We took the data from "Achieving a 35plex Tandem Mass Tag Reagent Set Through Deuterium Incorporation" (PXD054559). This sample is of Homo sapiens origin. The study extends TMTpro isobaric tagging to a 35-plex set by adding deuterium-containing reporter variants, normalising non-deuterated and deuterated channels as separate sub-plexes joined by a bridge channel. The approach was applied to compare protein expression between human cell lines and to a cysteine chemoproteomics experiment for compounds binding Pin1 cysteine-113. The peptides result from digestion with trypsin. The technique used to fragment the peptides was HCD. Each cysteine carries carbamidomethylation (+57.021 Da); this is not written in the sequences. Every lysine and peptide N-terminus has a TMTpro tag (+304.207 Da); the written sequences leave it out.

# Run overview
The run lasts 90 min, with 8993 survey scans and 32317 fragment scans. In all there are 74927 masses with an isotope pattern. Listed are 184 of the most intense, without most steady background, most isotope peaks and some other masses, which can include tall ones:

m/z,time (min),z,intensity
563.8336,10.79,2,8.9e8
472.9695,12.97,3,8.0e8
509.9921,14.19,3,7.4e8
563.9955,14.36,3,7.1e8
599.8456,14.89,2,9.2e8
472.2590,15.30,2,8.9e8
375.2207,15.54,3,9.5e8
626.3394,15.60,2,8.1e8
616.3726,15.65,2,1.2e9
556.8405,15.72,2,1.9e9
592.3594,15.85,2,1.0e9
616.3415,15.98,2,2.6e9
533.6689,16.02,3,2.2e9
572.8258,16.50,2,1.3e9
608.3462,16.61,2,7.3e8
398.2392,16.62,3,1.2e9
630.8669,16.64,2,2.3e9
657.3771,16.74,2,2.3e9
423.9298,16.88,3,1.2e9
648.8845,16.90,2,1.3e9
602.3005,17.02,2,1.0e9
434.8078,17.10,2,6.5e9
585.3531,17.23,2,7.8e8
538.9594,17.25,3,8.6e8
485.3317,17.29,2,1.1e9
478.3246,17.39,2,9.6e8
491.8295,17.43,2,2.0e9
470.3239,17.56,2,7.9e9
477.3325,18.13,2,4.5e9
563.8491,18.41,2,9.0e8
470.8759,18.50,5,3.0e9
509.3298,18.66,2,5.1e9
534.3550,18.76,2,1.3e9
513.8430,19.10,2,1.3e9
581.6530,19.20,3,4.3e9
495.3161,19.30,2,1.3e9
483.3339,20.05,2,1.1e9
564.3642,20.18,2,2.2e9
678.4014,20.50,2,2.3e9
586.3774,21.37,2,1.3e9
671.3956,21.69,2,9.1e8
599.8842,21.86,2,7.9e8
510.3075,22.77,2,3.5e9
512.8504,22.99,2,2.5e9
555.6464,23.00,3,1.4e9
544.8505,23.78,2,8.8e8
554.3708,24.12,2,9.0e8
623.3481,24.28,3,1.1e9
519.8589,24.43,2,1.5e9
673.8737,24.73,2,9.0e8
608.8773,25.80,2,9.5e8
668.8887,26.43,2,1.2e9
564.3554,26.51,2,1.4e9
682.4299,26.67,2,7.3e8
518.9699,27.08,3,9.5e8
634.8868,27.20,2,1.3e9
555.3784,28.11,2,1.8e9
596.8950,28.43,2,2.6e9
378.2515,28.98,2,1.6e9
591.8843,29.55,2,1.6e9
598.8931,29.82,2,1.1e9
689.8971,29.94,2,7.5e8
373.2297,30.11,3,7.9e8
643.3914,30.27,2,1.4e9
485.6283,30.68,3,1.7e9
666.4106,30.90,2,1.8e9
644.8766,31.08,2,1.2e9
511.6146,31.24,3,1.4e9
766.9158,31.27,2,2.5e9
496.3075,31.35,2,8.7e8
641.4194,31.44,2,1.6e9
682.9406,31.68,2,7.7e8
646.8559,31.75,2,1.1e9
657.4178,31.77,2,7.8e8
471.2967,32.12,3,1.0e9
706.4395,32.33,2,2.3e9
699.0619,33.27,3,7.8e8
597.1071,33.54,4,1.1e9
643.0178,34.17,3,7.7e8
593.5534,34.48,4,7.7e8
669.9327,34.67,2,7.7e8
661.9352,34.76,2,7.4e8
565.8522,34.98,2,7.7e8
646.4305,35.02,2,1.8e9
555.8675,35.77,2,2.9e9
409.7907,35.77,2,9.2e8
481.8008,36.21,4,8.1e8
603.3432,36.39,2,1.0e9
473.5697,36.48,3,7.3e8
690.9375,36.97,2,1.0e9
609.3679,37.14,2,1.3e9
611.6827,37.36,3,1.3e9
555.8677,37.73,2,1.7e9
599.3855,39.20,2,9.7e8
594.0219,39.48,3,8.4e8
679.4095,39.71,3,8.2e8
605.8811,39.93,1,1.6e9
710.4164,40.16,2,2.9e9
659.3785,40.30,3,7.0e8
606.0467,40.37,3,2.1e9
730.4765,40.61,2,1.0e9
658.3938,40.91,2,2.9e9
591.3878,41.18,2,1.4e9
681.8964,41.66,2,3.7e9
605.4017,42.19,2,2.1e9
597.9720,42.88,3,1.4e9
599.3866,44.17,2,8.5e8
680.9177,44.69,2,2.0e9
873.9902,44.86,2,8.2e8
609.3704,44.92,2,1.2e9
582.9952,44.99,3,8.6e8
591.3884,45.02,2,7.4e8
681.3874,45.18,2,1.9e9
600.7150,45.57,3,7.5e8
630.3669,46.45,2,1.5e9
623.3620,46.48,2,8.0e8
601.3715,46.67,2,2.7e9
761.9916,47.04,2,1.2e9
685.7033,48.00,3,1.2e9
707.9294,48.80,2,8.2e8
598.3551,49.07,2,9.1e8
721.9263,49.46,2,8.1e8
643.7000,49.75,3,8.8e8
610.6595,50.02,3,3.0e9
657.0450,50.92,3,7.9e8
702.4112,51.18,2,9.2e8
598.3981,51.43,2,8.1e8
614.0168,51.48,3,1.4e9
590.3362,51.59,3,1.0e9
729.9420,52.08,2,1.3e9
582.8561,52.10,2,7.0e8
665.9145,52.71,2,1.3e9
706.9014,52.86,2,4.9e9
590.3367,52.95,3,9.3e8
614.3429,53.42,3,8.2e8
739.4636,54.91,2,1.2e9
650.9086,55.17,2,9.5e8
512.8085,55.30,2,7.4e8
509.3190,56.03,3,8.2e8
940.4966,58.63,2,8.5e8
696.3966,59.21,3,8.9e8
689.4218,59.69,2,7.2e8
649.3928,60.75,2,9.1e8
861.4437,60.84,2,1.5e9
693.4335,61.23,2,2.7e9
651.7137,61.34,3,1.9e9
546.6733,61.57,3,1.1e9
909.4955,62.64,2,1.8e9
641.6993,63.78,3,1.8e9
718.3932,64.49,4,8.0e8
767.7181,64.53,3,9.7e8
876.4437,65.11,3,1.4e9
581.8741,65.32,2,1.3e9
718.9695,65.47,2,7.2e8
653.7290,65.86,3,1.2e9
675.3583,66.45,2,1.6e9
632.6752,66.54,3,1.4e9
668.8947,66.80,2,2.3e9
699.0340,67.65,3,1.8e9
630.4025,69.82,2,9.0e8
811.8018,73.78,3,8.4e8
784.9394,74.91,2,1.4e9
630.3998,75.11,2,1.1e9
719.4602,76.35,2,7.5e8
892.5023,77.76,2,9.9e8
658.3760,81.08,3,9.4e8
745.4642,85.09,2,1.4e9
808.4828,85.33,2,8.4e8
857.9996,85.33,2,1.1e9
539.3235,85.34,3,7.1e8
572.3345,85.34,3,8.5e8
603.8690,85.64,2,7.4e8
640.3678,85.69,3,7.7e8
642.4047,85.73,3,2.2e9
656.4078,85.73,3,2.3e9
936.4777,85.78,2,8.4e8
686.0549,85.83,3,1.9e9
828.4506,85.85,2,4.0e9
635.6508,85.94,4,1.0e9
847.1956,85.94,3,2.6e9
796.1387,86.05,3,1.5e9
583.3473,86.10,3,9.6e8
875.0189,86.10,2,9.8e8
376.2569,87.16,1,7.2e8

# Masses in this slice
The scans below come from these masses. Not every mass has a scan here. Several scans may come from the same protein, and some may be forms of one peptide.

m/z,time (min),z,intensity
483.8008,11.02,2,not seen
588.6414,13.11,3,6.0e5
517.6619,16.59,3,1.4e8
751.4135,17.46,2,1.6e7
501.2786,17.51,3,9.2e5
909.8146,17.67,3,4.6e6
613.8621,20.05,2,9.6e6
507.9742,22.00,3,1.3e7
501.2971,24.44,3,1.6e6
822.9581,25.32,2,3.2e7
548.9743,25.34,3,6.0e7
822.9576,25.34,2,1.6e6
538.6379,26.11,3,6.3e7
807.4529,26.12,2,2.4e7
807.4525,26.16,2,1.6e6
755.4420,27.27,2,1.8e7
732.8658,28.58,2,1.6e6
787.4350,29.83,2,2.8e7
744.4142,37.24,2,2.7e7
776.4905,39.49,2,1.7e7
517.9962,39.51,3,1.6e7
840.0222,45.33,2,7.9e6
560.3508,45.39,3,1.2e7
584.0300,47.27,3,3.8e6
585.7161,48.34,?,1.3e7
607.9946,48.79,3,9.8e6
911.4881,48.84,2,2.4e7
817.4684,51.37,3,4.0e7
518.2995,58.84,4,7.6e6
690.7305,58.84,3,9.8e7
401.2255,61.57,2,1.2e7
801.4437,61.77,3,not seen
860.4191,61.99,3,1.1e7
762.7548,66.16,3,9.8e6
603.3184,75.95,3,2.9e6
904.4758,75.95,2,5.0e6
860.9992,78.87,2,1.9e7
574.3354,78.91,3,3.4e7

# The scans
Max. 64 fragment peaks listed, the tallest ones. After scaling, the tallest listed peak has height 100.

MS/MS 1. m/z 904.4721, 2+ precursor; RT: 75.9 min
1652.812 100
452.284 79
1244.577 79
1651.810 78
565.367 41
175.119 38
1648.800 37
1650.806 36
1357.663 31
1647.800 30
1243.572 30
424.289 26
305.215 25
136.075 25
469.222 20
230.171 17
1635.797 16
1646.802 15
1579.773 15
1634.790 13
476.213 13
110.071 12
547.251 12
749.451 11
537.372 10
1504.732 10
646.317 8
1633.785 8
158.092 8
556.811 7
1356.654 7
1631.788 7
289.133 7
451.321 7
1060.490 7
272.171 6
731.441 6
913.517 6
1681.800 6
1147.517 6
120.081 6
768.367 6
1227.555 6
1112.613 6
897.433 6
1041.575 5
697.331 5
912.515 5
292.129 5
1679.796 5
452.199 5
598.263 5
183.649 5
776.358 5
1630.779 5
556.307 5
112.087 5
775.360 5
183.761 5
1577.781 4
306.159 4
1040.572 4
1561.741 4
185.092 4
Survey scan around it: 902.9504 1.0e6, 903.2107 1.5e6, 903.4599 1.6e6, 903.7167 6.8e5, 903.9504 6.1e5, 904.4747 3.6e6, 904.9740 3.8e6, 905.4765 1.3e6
Candidates:
#1 FLPSYQAVEYMR, confident
From: N(4)-(beta-N-acetylglucosaminyl)-L-asparaginase (AGA, P20933)
Labelled peaks: b1 = 452.284; b2 = 565.367; y1 = 175.119; y10 = 1243.572; a1 = 424.289; intact tag = 305.215; Imm-Y = 136.075; y3 = 469.222; PSYQ internal = 476.213; PSYQA internal = 547.251; b4 = 749.451; a2 = 537.372; PSYQAV internal = 646.317; y1-17 = 158.092; y11 = 1356.654; y2-17 = 289.133; b4-18 = 731.441; Imm-F = 120.081; y6 = 768.367; b6 isotope = 1041.575; y5 = 697.331; b5 = 912.515; y3-17 = 452.199; y4 = 598.263; Imm-R-17 = 112.087; y2 = 306.159; b6 = 1040.572

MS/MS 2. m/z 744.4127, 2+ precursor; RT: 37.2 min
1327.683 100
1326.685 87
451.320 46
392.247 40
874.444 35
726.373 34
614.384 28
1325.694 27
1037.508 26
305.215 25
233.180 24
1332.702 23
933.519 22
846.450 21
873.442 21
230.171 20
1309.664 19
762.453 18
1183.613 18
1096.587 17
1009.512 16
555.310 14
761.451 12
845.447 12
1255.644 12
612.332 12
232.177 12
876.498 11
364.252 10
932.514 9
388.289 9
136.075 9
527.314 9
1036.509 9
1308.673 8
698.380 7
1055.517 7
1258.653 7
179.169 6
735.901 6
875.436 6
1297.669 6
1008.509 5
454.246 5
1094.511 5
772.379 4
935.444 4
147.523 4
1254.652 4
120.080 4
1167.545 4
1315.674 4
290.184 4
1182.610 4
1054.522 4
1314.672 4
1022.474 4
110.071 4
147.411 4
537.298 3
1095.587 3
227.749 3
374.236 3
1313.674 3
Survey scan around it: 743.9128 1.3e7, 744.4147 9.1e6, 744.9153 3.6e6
Candidates:
#1 SYGNFYK isolated at M+1, confident
From: 3'-5' exoribonuclease 1 (ERI1, Q8IV48)
Labelled peaks: y1 = 451.320; b1 = 392.247; b5 isotope = 874.444; b4 = 726.373; y2 = 614.384; b6 isotope = 1037.508; intact tag = 305.215; y5 isotope = 933.519; a5 isotope = 846.450; b5 = 873.442; y3 isotope = 762.453; y6 isotope = 1096.587; a6 isotope = 1009.512; b2 = 555.310; y3 = 761.451; a5 = 845.447; b3 = 612.332; a1 = 364.252; y5 = 932.514; Imm-Y = 136.075; a2 = 527.314; b6 = 1036.509; a4 = 698.380; a6 = 1008.509; Imm-F = 120.080; b2-18 = 537.298; y6 = 1095.587

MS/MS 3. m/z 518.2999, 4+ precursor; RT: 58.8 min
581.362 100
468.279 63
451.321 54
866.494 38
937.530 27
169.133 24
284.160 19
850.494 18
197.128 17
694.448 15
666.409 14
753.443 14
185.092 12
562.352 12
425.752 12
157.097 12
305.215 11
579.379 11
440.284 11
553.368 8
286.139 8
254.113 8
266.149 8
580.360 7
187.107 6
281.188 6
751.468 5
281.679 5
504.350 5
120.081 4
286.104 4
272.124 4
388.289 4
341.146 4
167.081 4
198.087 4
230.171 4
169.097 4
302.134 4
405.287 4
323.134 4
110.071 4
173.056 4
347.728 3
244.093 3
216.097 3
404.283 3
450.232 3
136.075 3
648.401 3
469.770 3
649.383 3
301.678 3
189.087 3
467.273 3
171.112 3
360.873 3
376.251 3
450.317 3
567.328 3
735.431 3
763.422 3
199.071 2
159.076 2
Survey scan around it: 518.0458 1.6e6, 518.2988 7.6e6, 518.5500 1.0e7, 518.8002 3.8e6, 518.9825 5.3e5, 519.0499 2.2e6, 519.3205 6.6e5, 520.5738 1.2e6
Candidates:
#1 YLLGDAPVSPSSQK, confident
From: Telomeric repeat-binding factor 2-interacting protein 1 (TERF2IP, Q9NYB0)
Labelled peaks: b2 = 581.362; b1 = 468.279; y1 = 451.321; b5 = 866.494; b6 = 937.530; PV-28 internal = 169.133; PVS internal = 284.160; y5 = 850.494; PV internal = 197.128; b3 = 694.448; y3 = 666.409; y4 = 753.443; SP internal = 185.092; y2-17 = 562.352; y5^2+ = 425.752; SP-28 internal = 157.097; intact tag = 305.215; y2 = 579.379; a1 = 440.284; a2 = 553.368; LGD internal = 286.139; SPS-18 internal = 254.113; PVS-18 internal = 266.149; VS internal = 187.107; b4 = 751.468; y2-17^2+ = 281.679; SPS internal = 272.124; GDAP internal = 341.146; SP-18 internal = 167.081; SQ-18 internal = 198.087; AP internal = 169.097; GD internal = 173.056; GDA internal = 244.093; SQ internal = 216.097; Imm-Y = 136.075; y3-18 = 648.401; y3-17 = 649.383; LG internal = 171.112; y8^2+ = 567.328; y4-18 = 735.431

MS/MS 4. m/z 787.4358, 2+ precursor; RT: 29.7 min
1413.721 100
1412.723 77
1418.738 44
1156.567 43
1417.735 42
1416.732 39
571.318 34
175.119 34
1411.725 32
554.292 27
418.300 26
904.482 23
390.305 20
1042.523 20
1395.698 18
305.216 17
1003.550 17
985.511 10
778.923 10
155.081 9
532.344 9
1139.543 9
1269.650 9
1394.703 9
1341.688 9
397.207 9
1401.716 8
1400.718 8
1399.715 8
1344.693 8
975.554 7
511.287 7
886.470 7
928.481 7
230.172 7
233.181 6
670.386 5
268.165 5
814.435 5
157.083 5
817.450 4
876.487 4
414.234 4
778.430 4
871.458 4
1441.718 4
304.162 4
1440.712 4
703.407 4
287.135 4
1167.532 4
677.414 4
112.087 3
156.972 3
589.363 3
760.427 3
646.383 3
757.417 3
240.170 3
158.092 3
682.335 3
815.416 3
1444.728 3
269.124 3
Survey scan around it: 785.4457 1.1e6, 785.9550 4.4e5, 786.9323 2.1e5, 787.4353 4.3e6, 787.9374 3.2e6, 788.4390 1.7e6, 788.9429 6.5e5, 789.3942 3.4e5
Candidates: unknown

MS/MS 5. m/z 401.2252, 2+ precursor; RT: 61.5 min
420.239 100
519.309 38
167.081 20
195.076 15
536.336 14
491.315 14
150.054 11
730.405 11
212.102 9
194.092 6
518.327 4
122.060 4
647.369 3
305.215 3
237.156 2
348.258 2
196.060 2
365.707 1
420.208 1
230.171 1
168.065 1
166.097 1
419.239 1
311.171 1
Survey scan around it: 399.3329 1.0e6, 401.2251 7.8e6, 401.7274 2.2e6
Candidates: not identified

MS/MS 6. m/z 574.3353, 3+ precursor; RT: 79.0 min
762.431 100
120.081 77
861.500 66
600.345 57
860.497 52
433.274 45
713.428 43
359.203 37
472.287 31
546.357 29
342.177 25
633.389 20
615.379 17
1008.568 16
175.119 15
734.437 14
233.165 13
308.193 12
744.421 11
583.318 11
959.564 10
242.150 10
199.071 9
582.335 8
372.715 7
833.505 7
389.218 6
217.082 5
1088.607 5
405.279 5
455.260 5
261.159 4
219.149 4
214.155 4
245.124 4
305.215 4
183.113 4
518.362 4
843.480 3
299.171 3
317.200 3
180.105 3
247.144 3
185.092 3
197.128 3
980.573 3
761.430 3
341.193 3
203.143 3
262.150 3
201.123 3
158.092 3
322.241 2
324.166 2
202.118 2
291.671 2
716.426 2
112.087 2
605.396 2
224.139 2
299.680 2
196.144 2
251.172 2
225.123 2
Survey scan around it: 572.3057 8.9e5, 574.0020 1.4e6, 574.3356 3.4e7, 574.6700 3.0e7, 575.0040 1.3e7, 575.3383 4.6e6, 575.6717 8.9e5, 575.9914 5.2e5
Candidates:
#1 QLSEVFIQLPSR, confident
From: SWI/SNF-related matrix-associated actin-dependent regulator of chromatin subfamily A member 2 (SMARCA2, P51531) (or a close relative)
Labelled peaks: b4 = 762.431; Imm-F = 120.081; b5 = 861.500; y5 = 600.345; y7 = 860.497; b1 = 433.274; y6 = 713.428; y3 = 359.203; y4 = 472.287; b2 = 546.357; y3-17 = 342.177; b3 = 633.389; b3-18 = 615.379; b6 = 1008.568; y1 = 175.119; a4 = 734.437; FI-28 internal = 233.165; b4-18 = 744.421; y5-17 = 583.318; y8 = 959.564; IQ internal = 242.150; SE-18 internal = 199.071; y5-18 = 582.335; a5 = 833.505; FIQ internal = 389.218; SE internal = 217.082; y9 = 1088.607; a1 = 405.279; y4-17 = 455.260; FI internal = 261.159; VF-28 internal = 219.149; IQ-28 internal = 214.155; y2-17 = 245.124; intact tag = 305.215; LS-18 internal = 183.113; a2 = 518.362; y3^2+ = 180.105; VF internal = 247.144; PS internal = 185.092; a6 = 980.573; y3-18 = 341.193; y2 = 262.150; LS internal = 201.123; y1-17 = 158.092; y5-18^2+ = 291.671; Imm-R-17 = 112.087; a3 = 605.396

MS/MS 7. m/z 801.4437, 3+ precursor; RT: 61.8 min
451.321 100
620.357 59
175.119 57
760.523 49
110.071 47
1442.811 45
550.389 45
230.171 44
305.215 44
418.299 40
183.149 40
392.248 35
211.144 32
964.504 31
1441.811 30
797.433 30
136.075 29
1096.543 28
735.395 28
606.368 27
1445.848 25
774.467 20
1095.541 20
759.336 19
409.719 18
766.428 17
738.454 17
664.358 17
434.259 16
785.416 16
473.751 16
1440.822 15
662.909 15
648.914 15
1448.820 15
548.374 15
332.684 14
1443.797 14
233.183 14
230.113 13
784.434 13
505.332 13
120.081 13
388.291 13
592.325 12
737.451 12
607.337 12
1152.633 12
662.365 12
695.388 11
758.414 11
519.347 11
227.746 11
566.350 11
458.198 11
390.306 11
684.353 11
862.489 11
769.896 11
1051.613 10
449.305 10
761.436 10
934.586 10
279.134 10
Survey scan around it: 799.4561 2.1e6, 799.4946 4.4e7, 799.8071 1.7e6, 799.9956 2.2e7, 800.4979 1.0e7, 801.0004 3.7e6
Candidates:
#1 SSQGATQMPLYSSPIVK, confident
From: Hormone-sensitive lipase (LIPE, Q05469)
Labelled peaks: y1 = 451.321; y4 = 760.523; y2 = 550.389; intact tag = 305.215; b1 = 392.248; b7 = 964.504; Imm-Y = 136.075; b5 = 735.395; b8 = 1095.541; b4 = 664.358; GAT internal = 230.113; b3 = 607.337; y6 = 934.586

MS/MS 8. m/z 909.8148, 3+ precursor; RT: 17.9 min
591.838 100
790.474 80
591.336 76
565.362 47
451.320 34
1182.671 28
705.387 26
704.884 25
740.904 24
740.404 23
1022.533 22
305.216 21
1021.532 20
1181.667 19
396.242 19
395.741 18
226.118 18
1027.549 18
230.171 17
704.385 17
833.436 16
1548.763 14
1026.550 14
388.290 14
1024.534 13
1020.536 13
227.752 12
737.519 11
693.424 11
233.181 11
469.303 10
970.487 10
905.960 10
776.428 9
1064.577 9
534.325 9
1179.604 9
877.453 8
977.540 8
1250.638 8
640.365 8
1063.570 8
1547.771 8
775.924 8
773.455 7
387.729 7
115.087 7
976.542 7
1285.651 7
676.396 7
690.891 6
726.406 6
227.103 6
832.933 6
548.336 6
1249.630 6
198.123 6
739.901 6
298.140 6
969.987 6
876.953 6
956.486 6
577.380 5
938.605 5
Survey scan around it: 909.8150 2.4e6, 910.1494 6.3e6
Candidates:
#1 KAEEDPEAADSGEPQNK, confident
From: Telomeric repeat-binding factor 2-interacting protein 1 (TERF2IP, Q9NYB0)
Labelled peaks: b5^2+ isotope = 591.838; y4 = 790.474; b5^2+ = 591.336; y2 = 565.362; y1 = 451.320; b7^2+ 2nd isotope = 705.387; b7^2+ isotope = 704.884; intact tag = 305.216; b5 = 1181.667; y4^2+ isotope = 396.242; y4^2+ = 395.741; b7^2+ = 704.385; b1 = 737.519; y3 = 693.424; b3^2+ = 469.303; y7 isotope = 1064.577; y6 isotope = 977.540; y9 isotope = 1250.638; y7 = 1063.570; y4-17 = 773.455; y6 = 976.542; y3-17 = 676.396; b10^2+ = 832.933; y2-17 = 548.336; y9 = 1249.630; b8^2+ = 739.901; PEA internal = 298.140

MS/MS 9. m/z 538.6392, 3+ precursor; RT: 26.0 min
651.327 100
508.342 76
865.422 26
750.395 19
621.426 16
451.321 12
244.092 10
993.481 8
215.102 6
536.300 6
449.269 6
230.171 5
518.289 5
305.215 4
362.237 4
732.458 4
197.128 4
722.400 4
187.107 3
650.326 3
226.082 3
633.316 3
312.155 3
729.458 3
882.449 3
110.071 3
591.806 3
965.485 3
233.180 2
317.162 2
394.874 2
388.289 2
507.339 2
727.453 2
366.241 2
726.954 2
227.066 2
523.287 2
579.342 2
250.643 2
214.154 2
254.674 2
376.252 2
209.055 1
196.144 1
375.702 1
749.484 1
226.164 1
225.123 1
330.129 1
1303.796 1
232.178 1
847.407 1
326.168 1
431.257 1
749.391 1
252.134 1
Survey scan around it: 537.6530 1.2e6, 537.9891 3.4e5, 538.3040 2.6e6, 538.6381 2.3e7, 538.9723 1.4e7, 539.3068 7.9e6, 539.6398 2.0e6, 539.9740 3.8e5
Candidates:
#1 GSSDVDQLGK, confident
From: Cyclin-dependent kinase 6 (CDK6, Q00534)
Labelled peaks: b4 = 651.327; y2 = 508.342; b6 = 865.422; b5 = 750.395; y3 = 621.426; y1 = 451.321; DQ internal = 244.092; b7 = 993.481; DV internal = 215.102; b3 = 536.300; b2 = 449.269; b3-18 = 518.289; intact tag = 305.215; b1 = 362.237; y4-17 = 732.458; a5 = 722.400; DV-28 internal = 187.107; b4-18 = 633.316; a7 = 965.485; y2^2+ = 254.674; y4 = 749.484; y1^2+ = 226.164; DVD internal = 330.129; b6-18 = 847.407; b2-18 = 431.257

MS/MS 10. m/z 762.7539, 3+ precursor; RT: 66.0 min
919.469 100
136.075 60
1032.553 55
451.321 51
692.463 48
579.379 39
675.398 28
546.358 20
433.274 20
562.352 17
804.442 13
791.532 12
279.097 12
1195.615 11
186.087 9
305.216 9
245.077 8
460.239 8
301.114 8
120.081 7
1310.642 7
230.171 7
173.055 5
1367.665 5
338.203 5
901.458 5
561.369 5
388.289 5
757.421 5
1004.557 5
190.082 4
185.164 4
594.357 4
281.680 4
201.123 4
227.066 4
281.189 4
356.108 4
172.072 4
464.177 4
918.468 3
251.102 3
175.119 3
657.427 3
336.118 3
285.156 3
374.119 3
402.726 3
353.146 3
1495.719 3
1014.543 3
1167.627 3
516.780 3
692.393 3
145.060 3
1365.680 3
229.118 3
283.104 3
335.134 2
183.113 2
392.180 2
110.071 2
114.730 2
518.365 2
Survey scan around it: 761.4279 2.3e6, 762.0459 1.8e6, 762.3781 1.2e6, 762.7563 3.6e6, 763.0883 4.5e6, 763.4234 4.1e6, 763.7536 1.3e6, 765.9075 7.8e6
Candidates:
#1 QLEEDLYDGQVLQK, confident
From: Beta-parvin (PARVB, Q9HBI1)
Labelled peaks: b5 = 919.469; Imm-Y = 136.075; b6 = 1032.553; y1 = 451.321; y3 = 692.463; y2 = 579.379; b3 = 675.398; b2 = 546.358; b1 = 433.274; y2-17 = 562.352; b4 = 804.442; y4 = 791.532; YD internal = 279.097; b7 = 1195.615; GQ internal = 186.087; intact tag = 305.216; ED internal = 245.077; DGQ internal = 301.114; b8 = 1310.642; DG internal = 173.055; b9 = 1367.665; b5-18 = 901.458; y2-18 = 561.369; a6 = 1004.557; y2-17^2+ = 281.680; DL-28 internal = 201.123; ED-18 internal = 227.066; EED-18 internal = 356.108; YDGQ internal = 464.177; YD-28 internal = 251.102; YDG internal = 336.118; GQV internal = 285.156; EED internal = 374.119; b10 = 1495.719; b6-18 = 1014.543; a7 = 1167.627; DG-28 internal = 145.060; DL internal = 229.118; DLY internal = 392.180; a2 = 518.365

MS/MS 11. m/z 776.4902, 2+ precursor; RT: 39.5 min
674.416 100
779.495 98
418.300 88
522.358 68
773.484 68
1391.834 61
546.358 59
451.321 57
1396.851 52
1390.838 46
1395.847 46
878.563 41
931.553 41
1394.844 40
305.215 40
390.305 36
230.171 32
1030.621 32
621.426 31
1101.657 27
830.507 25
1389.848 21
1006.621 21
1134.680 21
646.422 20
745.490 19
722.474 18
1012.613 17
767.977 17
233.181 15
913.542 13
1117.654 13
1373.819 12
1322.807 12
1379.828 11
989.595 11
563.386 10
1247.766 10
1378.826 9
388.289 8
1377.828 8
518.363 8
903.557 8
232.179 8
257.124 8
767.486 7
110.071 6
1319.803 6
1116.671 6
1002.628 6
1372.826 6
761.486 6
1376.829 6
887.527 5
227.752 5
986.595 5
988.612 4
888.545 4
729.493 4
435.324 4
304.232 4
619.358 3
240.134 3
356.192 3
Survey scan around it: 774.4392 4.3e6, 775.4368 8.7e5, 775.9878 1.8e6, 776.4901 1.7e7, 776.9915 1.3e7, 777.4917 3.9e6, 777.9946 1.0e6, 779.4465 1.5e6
Candidates:
#1 LQQVGTVAK, confident
From: Mitochondrial amidoxime reducing component 2 (MTARC2, Q969Z3)
Labelled peaks: b3 = 674.416; y5 = 779.495; b1 = 418.300; y2 = 522.358; b4 = 773.484; b2 = 546.358; y1 = 451.321; y6 = 878.563; b6 = 931.553; intact tag = 305.215; a1 = 390.305; b7 = 1030.621; y3 = 621.426; b8 = 1101.657; b5 = 830.507; y7 = 1006.621; y8 = 1134.680; a3 = 646.422; a4 = 745.490; y4 = 722.474; b7-18 = 1012.613; precursor-17^2+ = 767.977; b6-18 = 913.542; y8-17 = 1117.654; y7-17 = 989.595; a2 = 518.363; a6 = 903.557; QQ internal = 257.124; precursor-18^2+ = 767.486; y8-18 = 1116.671; a7 = 1002.628; y5-18 = 761.486; y7-18 = 988.612; QQV internal = 356.192

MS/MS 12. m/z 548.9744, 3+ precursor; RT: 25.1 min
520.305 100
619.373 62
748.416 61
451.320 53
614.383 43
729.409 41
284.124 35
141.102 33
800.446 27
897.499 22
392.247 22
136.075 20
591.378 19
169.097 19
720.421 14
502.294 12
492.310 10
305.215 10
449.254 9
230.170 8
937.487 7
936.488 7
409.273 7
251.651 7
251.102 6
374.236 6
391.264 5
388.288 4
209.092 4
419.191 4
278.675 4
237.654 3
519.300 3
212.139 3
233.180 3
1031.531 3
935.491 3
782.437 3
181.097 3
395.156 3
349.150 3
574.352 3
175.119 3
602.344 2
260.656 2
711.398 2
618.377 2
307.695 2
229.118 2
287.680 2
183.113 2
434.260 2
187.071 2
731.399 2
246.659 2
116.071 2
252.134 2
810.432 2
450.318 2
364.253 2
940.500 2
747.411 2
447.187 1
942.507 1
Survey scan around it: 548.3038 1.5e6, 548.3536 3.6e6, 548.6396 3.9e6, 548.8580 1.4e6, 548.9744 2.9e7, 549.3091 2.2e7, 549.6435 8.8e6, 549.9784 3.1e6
Candidates:
#1 SQVEPADYK, confident
From: Phosphatidylinositol transfer protein beta isoform (PITPNB, P48739)
Labelled peaks: b2 = 520.305; b3 = 619.373; b4 = 748.416; y1 = 451.320; y2 = 614.383; y3 = 729.409; PAD internal = 284.124; PA-28 internal = 141.102; y4 = 800.446; y5 = 897.499; b1 = 392.247; Imm-Y = 136.075; a3 = 591.378; PA internal = 169.097; a4 = 720.421; b2-18 = 502.294; a2 = 492.310; intact tag = 305.215; y5^2+ = 449.254; b7 = 1031.531; y4-18 = 782.437; b3-17 = 602.344; y3-18 = 711.398; y2^2+ = 307.695; VE internal = 229.118; AD internal = 187.071; a1 = 364.253; PADY internal = 447.187

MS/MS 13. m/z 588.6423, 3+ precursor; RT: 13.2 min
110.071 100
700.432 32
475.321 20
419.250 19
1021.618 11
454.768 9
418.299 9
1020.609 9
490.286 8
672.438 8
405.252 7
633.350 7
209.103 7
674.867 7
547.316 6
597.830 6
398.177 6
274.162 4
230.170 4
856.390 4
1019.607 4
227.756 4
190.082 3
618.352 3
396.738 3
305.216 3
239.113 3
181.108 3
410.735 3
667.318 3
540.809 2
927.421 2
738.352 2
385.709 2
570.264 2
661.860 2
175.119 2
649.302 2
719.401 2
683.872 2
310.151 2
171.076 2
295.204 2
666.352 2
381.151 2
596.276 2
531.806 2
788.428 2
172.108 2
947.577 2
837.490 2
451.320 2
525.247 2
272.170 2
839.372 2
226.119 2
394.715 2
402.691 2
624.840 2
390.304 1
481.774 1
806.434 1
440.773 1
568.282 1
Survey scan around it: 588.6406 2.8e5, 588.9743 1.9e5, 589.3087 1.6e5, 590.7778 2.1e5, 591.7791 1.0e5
Candidates:
#1 IGPQHAATNATHAGN, confident
From: Ras-related protein Rab-2A (RAB2A, P61019)
Labelled peaks: Imm-H = 110.071; b4 = 700.432; b2 = 475.321; b5^2+ = 419.250; b6^2+ = 454.768; b1 = 418.299; b7^2+ = 490.286; a4 = 672.438; b10^2+ = 633.350; HA internal = 209.103; b11-18^2+ = 674.867; b9^2+ = 597.830; y4 = 398.177; y9 = 856.390; y2 = 190.082; intact tag = 305.216; TH internal = 239.113; HA-28 internal = 181.108; b5-17^2+ = 410.735; b8^2+ = 540.809; y10 = 927.421; y6 = 570.264; b11^2+ = 683.872; ATH internal = 310.151; y4-17 = 381.151; b8-18^2+ = 531.806; b5 = 837.490; y9-17 = 839.372; PQ internal = 226.119; b10-17^2+ = 624.840; a1 = 390.304; b7-17^2+ = 481.774

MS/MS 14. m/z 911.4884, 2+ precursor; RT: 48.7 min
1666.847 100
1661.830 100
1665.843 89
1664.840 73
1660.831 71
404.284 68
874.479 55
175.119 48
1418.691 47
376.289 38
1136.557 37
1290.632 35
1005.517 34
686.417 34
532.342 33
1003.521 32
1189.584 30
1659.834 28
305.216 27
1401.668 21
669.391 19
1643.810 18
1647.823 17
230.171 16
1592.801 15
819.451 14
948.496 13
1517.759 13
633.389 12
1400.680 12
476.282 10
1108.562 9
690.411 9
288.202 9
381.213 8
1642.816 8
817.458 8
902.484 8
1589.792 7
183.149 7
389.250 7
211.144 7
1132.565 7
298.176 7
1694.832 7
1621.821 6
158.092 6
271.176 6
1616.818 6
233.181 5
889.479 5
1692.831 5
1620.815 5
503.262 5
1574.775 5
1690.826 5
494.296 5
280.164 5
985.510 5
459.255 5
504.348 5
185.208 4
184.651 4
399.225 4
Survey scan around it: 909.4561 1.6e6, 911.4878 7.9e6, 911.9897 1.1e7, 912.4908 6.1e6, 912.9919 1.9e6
Candidates:
#1 VQTGEEGMPLSTIR, confident
From: Cyclin-dependent kinase 6 (CDK6, Q00534)
Labelled peaks: b1 = 404.284; y8 = 874.479; y1 = 175.119; y13 = 1418.691; a1 = 376.289; b8 = 1136.557; y12 = 1290.632; b7 = 1005.517; y6 = 686.417; b2 = 532.342; y9 = 1003.521; y11 = 1189.584; intact tag = 305.216; y13-17 = 1401.668; y6-17 = 669.391; b5 = 819.451; b6 = 948.496; b12-17 = 1517.759; b3 = 633.389; y13-18 = 1400.680; y4 = 476.282; a8 = 1108.562; b4 = 690.411; y2 = 288.202; y7 = 817.458; precursor-18^2+ = 902.484; PL-28 internal = 183.149; y3 = 389.250; PL internal = 211.144; y10 = 1132.565; PLS internal = 298.176; y1-17 = 158.092; y2-17 = 271.176; PLS-18 internal = 280.164; y9-18 = 985.510; y4-17 = 459.255; a2 = 504.348; PLST internal = 399.225

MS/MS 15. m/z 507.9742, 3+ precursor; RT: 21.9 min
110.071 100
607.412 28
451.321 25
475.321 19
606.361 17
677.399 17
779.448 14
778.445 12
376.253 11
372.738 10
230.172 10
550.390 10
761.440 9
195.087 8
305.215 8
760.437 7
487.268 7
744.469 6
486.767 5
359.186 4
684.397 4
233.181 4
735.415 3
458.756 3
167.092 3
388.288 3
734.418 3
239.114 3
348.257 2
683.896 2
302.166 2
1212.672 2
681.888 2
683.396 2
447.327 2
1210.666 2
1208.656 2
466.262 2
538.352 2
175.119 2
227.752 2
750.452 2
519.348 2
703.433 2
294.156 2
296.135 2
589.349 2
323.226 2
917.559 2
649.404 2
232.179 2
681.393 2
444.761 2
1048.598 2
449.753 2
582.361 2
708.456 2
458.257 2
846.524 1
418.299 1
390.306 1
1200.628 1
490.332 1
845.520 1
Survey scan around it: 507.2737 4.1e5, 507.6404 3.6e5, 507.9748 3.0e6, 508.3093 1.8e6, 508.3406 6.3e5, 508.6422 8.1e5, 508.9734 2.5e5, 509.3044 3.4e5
Candidates:
#1 AVMATHGVK, confident
From: DNA-directed RNA polymerase III subunit RPC1 (POLR3A, O14802)
Labelled peaks: Imm-H = 110.071; y3 = 607.412; y1 = 451.321; b2 = 475.321; b3 = 606.361; b4 = 677.399; b5 = 778.445; b1 = 376.253; y4^2+ = 372.738; y2 = 550.390; HG internal = 195.087; intact tag = 305.215; b5-18 = 760.437; y4 = 744.469; b7^2+ = 486.767; HG-28 internal = 167.092; TH internal = 239.114; a1 = 348.257; a2 = 447.327; a5 = 750.452; HGV internal = 294.156; THG internal = 296.135; a4 = 649.404; b6^2+ = 458.257; y5 = 845.520

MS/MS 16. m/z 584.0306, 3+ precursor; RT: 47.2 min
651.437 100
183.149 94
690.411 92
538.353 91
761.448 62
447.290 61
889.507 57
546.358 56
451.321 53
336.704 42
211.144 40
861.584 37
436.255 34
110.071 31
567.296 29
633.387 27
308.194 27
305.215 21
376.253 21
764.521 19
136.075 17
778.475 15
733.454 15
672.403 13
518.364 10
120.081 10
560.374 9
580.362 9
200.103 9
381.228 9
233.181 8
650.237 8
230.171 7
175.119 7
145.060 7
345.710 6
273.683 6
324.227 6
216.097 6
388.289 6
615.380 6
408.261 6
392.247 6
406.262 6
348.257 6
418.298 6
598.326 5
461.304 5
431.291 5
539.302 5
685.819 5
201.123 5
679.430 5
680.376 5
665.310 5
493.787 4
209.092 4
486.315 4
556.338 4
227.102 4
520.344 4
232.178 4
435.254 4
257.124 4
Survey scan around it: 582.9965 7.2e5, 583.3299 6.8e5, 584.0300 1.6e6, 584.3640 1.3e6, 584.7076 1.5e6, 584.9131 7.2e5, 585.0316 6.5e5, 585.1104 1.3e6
Candidates:
#1 AAVSGAQPILSK, confident
From: Perilipin-3 (PLIN3, O60664)
Labelled peaks: y3 = 651.437; PI-28 internal = 183.149; b5 = 690.411; y2 = 538.353; b6 = 761.448; b2 = 447.290; b7 = 889.507; b3 = 546.358; y1 = 451.321; PI internal = 211.144; b4 = 633.387; intact tag = 305.215; b1 = 376.253; y4 = 764.521; a6 = 733.454; b5-18 = 672.403; a3 = 518.364; AQ internal = 200.103; SG internal = 145.060; PIL internal = 324.227; SGA internal = 216.097; b4-18 = 615.380; a1 = 348.257; y5^2+ = 431.291; LS internal = 201.123; y6-18^2+ = 486.315; y2-18 = 520.344; GAQ internal = 257.124

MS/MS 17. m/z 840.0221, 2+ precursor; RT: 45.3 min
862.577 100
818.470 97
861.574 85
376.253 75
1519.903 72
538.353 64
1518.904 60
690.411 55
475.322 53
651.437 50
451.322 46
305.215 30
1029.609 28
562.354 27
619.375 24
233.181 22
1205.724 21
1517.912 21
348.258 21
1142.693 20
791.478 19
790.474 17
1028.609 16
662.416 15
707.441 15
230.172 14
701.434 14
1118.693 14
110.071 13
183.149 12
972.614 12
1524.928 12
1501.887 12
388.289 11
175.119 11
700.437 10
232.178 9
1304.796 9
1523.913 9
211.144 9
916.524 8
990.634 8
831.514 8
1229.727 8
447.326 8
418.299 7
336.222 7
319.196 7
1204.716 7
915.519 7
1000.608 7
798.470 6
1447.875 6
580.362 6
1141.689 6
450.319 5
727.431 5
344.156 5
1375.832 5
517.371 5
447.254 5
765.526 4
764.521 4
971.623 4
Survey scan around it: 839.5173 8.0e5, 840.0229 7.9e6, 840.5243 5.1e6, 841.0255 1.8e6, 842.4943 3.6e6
Against scan 16, the neutral mass is about 71.04 Da lighter. Recurring here: scan 16's b1, y1, y2, y3 and y4. Shifted by that mass: that scan's b3 to 475.322 (b2 here), b4 to 562.354 (b3 here), b5 to 619.375 (b4 here), b6 to 690.411 (b5 here), b7 to 818.470 (b6 here).
Candidates:
#1 AVSGAQPILSK, confident
From: Perilipin-3 (PLIN3, O60664)
Labelled peaks: b6 = 818.470; y5 = 861.574; b1 = 376.253; y2 = 538.353; b5 = 690.411; b2 = 475.322; y3 = 651.437; y1 = 451.322; intact tag = 305.215; b3 = 562.354; b4 = 619.375; a1 = 348.258; a6 = 790.474; b8 = 1028.609; a5 = 662.416; PI-28 internal = 183.149; y6-17 = 972.614; PI internal = 211.144; b7 isotope = 916.524; precursor-17^2+ = 831.514; a2 = 447.326; y9 = 1204.716; b7 = 915.519; a8 = 1000.608; b9 = 1141.689; SGAQ internal = 344.156; y4 = 764.521; y6-18 = 971.623

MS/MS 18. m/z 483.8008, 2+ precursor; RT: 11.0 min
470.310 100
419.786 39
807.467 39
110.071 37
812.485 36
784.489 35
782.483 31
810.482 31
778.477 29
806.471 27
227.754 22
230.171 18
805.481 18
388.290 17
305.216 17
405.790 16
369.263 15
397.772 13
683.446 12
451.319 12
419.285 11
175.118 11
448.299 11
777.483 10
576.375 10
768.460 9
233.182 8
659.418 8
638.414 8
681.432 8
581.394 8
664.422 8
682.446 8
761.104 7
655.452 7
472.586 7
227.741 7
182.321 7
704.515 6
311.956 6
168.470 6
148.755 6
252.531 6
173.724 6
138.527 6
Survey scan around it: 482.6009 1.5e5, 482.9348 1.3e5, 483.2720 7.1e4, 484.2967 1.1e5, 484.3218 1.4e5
Candidates: no peptide assigned

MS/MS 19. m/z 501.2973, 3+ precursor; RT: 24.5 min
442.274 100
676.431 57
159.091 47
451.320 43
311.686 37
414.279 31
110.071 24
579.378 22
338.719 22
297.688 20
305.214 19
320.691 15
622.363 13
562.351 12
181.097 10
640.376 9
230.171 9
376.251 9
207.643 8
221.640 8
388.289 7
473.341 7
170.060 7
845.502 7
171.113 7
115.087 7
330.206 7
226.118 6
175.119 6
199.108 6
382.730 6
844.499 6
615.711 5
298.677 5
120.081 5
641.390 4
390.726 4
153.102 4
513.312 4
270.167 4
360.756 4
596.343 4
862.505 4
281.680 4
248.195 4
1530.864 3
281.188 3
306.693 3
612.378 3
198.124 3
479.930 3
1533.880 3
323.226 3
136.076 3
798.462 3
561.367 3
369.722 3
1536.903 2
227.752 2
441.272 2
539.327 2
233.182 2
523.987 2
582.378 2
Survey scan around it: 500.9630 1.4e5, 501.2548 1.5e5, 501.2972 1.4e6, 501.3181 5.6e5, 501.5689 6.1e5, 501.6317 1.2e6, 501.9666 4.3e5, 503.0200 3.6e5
Candidates:
#1 HPTWPQK, confident
From: Collagen alpha-1(XVIII) chain (COL18A1, P39060)
Labelled peaks: b1 = 442.274; y3 = 676.431; Imm-W = 159.091; y1 = 451.320; b3-18^2+ = 311.686; a1 = 414.279; Imm-H = 110.071; y2 = 579.378; y3^2+ = 338.719; intact tag = 305.214; b3^2+ = 320.691; b3-18 = 622.363; y2-17 = 562.351; PT-18 internal = 181.097; b3 = 640.376; b1^2+ = 221.640; PT-28 internal = 171.113; y3-17^2+ = 330.206; PQ internal = 226.118; PT internal = 199.108; y4-18 = 844.499; b2^2+ = 270.167; y4 = 862.505; y2-17^2+ = 281.680; a3 = 612.378; PQ-28 internal = 198.124; y2-18 = 561.367; b2 = 539.327

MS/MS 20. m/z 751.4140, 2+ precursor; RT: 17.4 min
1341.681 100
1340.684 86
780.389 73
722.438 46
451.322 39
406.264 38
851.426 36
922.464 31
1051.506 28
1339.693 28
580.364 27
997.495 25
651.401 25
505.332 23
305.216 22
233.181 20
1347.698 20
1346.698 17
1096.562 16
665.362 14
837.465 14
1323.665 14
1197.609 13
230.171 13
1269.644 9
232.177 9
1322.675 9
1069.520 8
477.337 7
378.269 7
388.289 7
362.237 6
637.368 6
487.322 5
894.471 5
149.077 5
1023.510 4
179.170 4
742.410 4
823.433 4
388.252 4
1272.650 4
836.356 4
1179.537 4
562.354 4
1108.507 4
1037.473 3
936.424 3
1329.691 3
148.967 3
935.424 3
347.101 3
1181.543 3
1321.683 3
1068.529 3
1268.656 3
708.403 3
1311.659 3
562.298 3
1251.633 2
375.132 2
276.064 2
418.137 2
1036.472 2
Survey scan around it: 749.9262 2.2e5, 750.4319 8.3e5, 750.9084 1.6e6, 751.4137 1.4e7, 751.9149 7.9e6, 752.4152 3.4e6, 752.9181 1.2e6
Candidates:
#1 TVCDAAEK, confident
From: Perilipin-3 (PLIN3, O60664)
Labelled peaks: b4 = 780.389; y4 = 722.438; y1 = 451.322; b1 = 406.264; b5 = 851.426; b6 = 922.464; b7 = 1051.506; y2 = 580.364; y6 = 997.495; y3 = 651.401; b2 = 505.332; intact tag = 305.216; y7 = 1096.562; b3 = 665.362; y5 = 837.465; a2 = 477.337; a1 = 378.269; a3 = 637.368; b2-18 = 487.322; a6 = 894.471; a7 = 1023.510; precursor-18^2+ = 742.410; a5 = 823.433; y2-18 = 562.354; CDA internal = 347.101; VCD internal = 375.132; CD internal = 276.064; CDAA internal = 418.137

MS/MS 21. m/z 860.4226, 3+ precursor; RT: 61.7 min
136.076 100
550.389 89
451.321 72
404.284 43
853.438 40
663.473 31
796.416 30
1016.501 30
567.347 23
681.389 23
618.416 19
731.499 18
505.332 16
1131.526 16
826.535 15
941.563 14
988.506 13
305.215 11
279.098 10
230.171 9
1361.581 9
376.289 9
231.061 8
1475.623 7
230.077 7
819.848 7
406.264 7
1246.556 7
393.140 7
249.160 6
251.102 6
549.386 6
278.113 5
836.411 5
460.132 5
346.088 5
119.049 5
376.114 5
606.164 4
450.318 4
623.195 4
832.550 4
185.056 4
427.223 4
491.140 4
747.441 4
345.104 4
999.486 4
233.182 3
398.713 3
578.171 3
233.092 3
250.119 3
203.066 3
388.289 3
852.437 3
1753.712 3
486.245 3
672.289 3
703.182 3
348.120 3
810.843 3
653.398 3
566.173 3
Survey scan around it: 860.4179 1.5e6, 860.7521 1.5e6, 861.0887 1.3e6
Candidates:
#1 VYNDGYDDDNYDYIVK, confident
From: Dual specificity tyrosine-phosphorylation-regulated kinase 1A (DYRK1A, Q13627)
Labelled peaks: Imm-Y = 136.076; y2 = 550.389; y1 = 451.321; b1 = 404.284; b5 = 853.438; y3 = 663.473; b4 = 796.416; b6 = 1016.501; b2 = 567.347; b3 = 681.389; b7 = 1131.526; y4 = 826.535; y5 = 941.563; a6 = 988.506; intact tag = 305.215; YD internal = 279.098; b9 = 1361.581; a1 = 376.289; DD internal = 231.061; b10 = 1475.623; ND internal = 230.077; b8 = 1246.556; YND internal = 393.140; YD-28 internal = 251.102; YN internal = 278.113; b5-17 = 836.411; DDDN internal = 460.132; DDD internal = 346.088; DDN internal = 345.104; YN-28 internal = 250.119; DD-28 internal = 203.066; b12 = 1753.712; a3 = 653.398

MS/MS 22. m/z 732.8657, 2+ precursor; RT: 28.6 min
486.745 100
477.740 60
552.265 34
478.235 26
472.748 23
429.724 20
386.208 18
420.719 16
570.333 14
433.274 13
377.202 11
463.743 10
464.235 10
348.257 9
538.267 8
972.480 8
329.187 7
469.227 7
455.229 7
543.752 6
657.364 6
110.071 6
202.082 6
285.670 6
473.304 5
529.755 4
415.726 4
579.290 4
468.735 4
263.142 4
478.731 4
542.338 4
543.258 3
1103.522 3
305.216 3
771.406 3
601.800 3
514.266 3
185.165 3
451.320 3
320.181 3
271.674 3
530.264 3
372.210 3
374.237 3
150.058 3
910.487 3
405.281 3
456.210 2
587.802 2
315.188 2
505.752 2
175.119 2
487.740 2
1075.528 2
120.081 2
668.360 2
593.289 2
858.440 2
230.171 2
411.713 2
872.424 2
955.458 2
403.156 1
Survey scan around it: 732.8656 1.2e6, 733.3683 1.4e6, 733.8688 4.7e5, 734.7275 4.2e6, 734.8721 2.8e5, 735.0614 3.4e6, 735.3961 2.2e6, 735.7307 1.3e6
Candidates:
#1 QHSNSNMVIM, confident
From: Ras-related protein Rab-2A (RAB2A, P61019)
Labelled peaks: b6^2+ = 486.745; b6-18^2+ = 477.740; b7^2+ = 552.265; b6-17^2+ = 478.235; b5^2+ = 429.724; b5-18^2+ = 420.719; b2 = 570.333; b1 = 433.274; b6 = 972.480; b7-17^2+ = 543.752; b3 = 657.364; Imm-H = 110.071; SN internal = 202.082; y2 = 263.142; a2 = 542.338; b7-18^2+ = 543.258; b7 = 1103.522; intact tag = 305.216; b4 = 771.406; b8^2+ = 601.800; y1 = 150.058; a1 = 405.281; a7 = 1075.528; b8-17^2+ = 593.289; b5 = 858.440; b6-17 = 955.458; SNSN internal = 403.156

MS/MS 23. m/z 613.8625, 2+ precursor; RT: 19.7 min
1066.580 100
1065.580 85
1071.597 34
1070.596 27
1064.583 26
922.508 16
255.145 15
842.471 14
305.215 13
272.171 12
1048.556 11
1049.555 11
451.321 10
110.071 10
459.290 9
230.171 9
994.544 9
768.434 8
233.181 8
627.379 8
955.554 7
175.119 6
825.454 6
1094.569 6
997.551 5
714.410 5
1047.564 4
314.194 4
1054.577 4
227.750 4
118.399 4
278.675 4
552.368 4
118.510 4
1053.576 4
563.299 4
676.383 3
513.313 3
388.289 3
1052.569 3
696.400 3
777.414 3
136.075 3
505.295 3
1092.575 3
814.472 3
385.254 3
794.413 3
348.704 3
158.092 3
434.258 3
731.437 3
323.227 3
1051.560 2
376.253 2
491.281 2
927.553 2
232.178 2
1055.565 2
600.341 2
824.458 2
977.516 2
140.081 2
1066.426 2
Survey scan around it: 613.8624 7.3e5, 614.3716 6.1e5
Candidates:
#1 PGPASQLPR, confident
From: 28S rRNA (cytosine-C(5))-methyltransferase (NSUN5, Q96P11)
Labelled peaks: y2-17 = 255.145; b6 = 842.471; intact tag = 305.215; y2 = 272.171; b2 = 459.290; y7 = 768.434; b4 = 627.379; b7 = 955.554; y1 = 175.119; y8 = 825.454; b5 = 714.410; y4 = 513.313; b5-18 = 696.400; a6 = 814.472; y3 = 385.254; y1-17 = 158.092; a7 = 927.553; y5 = 600.341; b6-18 = 824.458

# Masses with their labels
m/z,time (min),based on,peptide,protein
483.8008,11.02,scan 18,unlabelled,-
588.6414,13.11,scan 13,IGPQHAATNATHAGN,RAB2A
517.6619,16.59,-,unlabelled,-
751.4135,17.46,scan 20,TVCDAAEK,PLIN3
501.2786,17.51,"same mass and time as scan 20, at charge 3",TVCDAAEK,PLIN3
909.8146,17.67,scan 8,KAEEDPEAADSGEPQNK,TERF2IP
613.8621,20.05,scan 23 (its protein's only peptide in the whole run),PGPASQLPR,NSUN5 (rests on one peptide)
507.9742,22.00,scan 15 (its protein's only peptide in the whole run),AVMATHGVK,POLR3A (rests on one peptide)
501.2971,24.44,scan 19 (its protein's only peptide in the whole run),HPTWPQK,COL18A1 (rests on one peptide)
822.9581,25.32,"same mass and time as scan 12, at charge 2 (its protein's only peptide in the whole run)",SQVEPADYK,PITPNB (rests on one peptide)
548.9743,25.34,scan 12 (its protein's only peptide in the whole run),SQVEPADYK,PITPNB (rests on one peptide)
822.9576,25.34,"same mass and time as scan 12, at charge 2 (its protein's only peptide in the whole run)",SQVEPADYK,PITPNB (rests on one peptide)
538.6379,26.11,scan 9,GSSDVDQLGK,CDK6
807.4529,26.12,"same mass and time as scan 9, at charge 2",GSSDVDQLGK,CDK6
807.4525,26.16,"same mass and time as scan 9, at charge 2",GSSDVDQLGK,CDK6
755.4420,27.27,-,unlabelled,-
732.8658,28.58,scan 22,QHSNSNMVIM,RAB2A
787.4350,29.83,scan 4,unlabelled,-
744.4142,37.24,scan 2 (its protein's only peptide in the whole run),SYGNFYK isolated at M+1,ERI1 (rests on one peptide)
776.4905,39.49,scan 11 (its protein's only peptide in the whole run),LQQVGTVAK,MTARC2 (rests on one peptide)
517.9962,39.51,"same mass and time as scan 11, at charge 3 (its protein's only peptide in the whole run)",LQQVGTVAK,MTARC2 (rests on one peptide)
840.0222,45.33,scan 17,AVSGAQPILSK,PLIN3
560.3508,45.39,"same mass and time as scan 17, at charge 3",AVSGAQPILSK,PLIN3
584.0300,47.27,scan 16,AAVSGAQPILSK,PLIN3
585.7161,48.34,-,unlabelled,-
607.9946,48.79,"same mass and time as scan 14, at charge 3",VQTGEEGMPLSTIR,CDK6
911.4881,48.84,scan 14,VQTGEEGMPLSTIR,CDK6
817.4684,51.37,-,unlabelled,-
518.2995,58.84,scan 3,YLLGDAPVSPSSQK,TERF2IP
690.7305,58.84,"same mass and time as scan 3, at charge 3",YLLGDAPVSPSSQK,TERF2IP
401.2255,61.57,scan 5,unlabelled,-
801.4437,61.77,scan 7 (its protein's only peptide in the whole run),SSQGATQMPLYSSPIVK,LIPE (rests on one peptide)
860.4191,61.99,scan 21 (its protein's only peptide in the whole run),VYNDGYDDDNYDYIVK,DYRK1A (rests on one peptide)
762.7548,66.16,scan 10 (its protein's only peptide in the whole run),QLEEDLYDGQVLQK,PARVB (rests on one peptide)
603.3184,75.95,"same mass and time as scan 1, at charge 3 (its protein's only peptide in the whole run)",FLPSYQAVEYMR,AGA (rests on one peptide)
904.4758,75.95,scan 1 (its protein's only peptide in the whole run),FLPSYQAVEYMR,AGA (rests on one peptide)
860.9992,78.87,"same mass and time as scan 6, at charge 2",QLSEVFIQLPSR,SMARCA2 (or a close relative)
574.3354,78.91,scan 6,QLSEVFIQLPSR,SMARCA2 (or a close relative)

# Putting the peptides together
- Scans 3 and 8: 2 peptides of Telomeric repeat-binding factor 2-interacting protein 1 (TERF2IP, Q9NYB0). These scans cover residues 195-208 and 212-228 of its 399 residues.
- Scans 9 and 14: 2 peptides of Cyclin-dependent kinase 6 (CDK6, Q00534). These scans cover residues 47-60 and 221-230 of its 326 residues.
- Scans 13 and 22: 2 peptides of Ras-related protein Rab-2A (RAB2A, P61019). These scans cover residues 106-115 and 187-201 of its 212 residues.
- Scans 16, 17 and 20: 3 peptides of Perilipin-3 (PLIN3, O60664). These scans cover residues 58-65 and 73-84 of its 434 residues.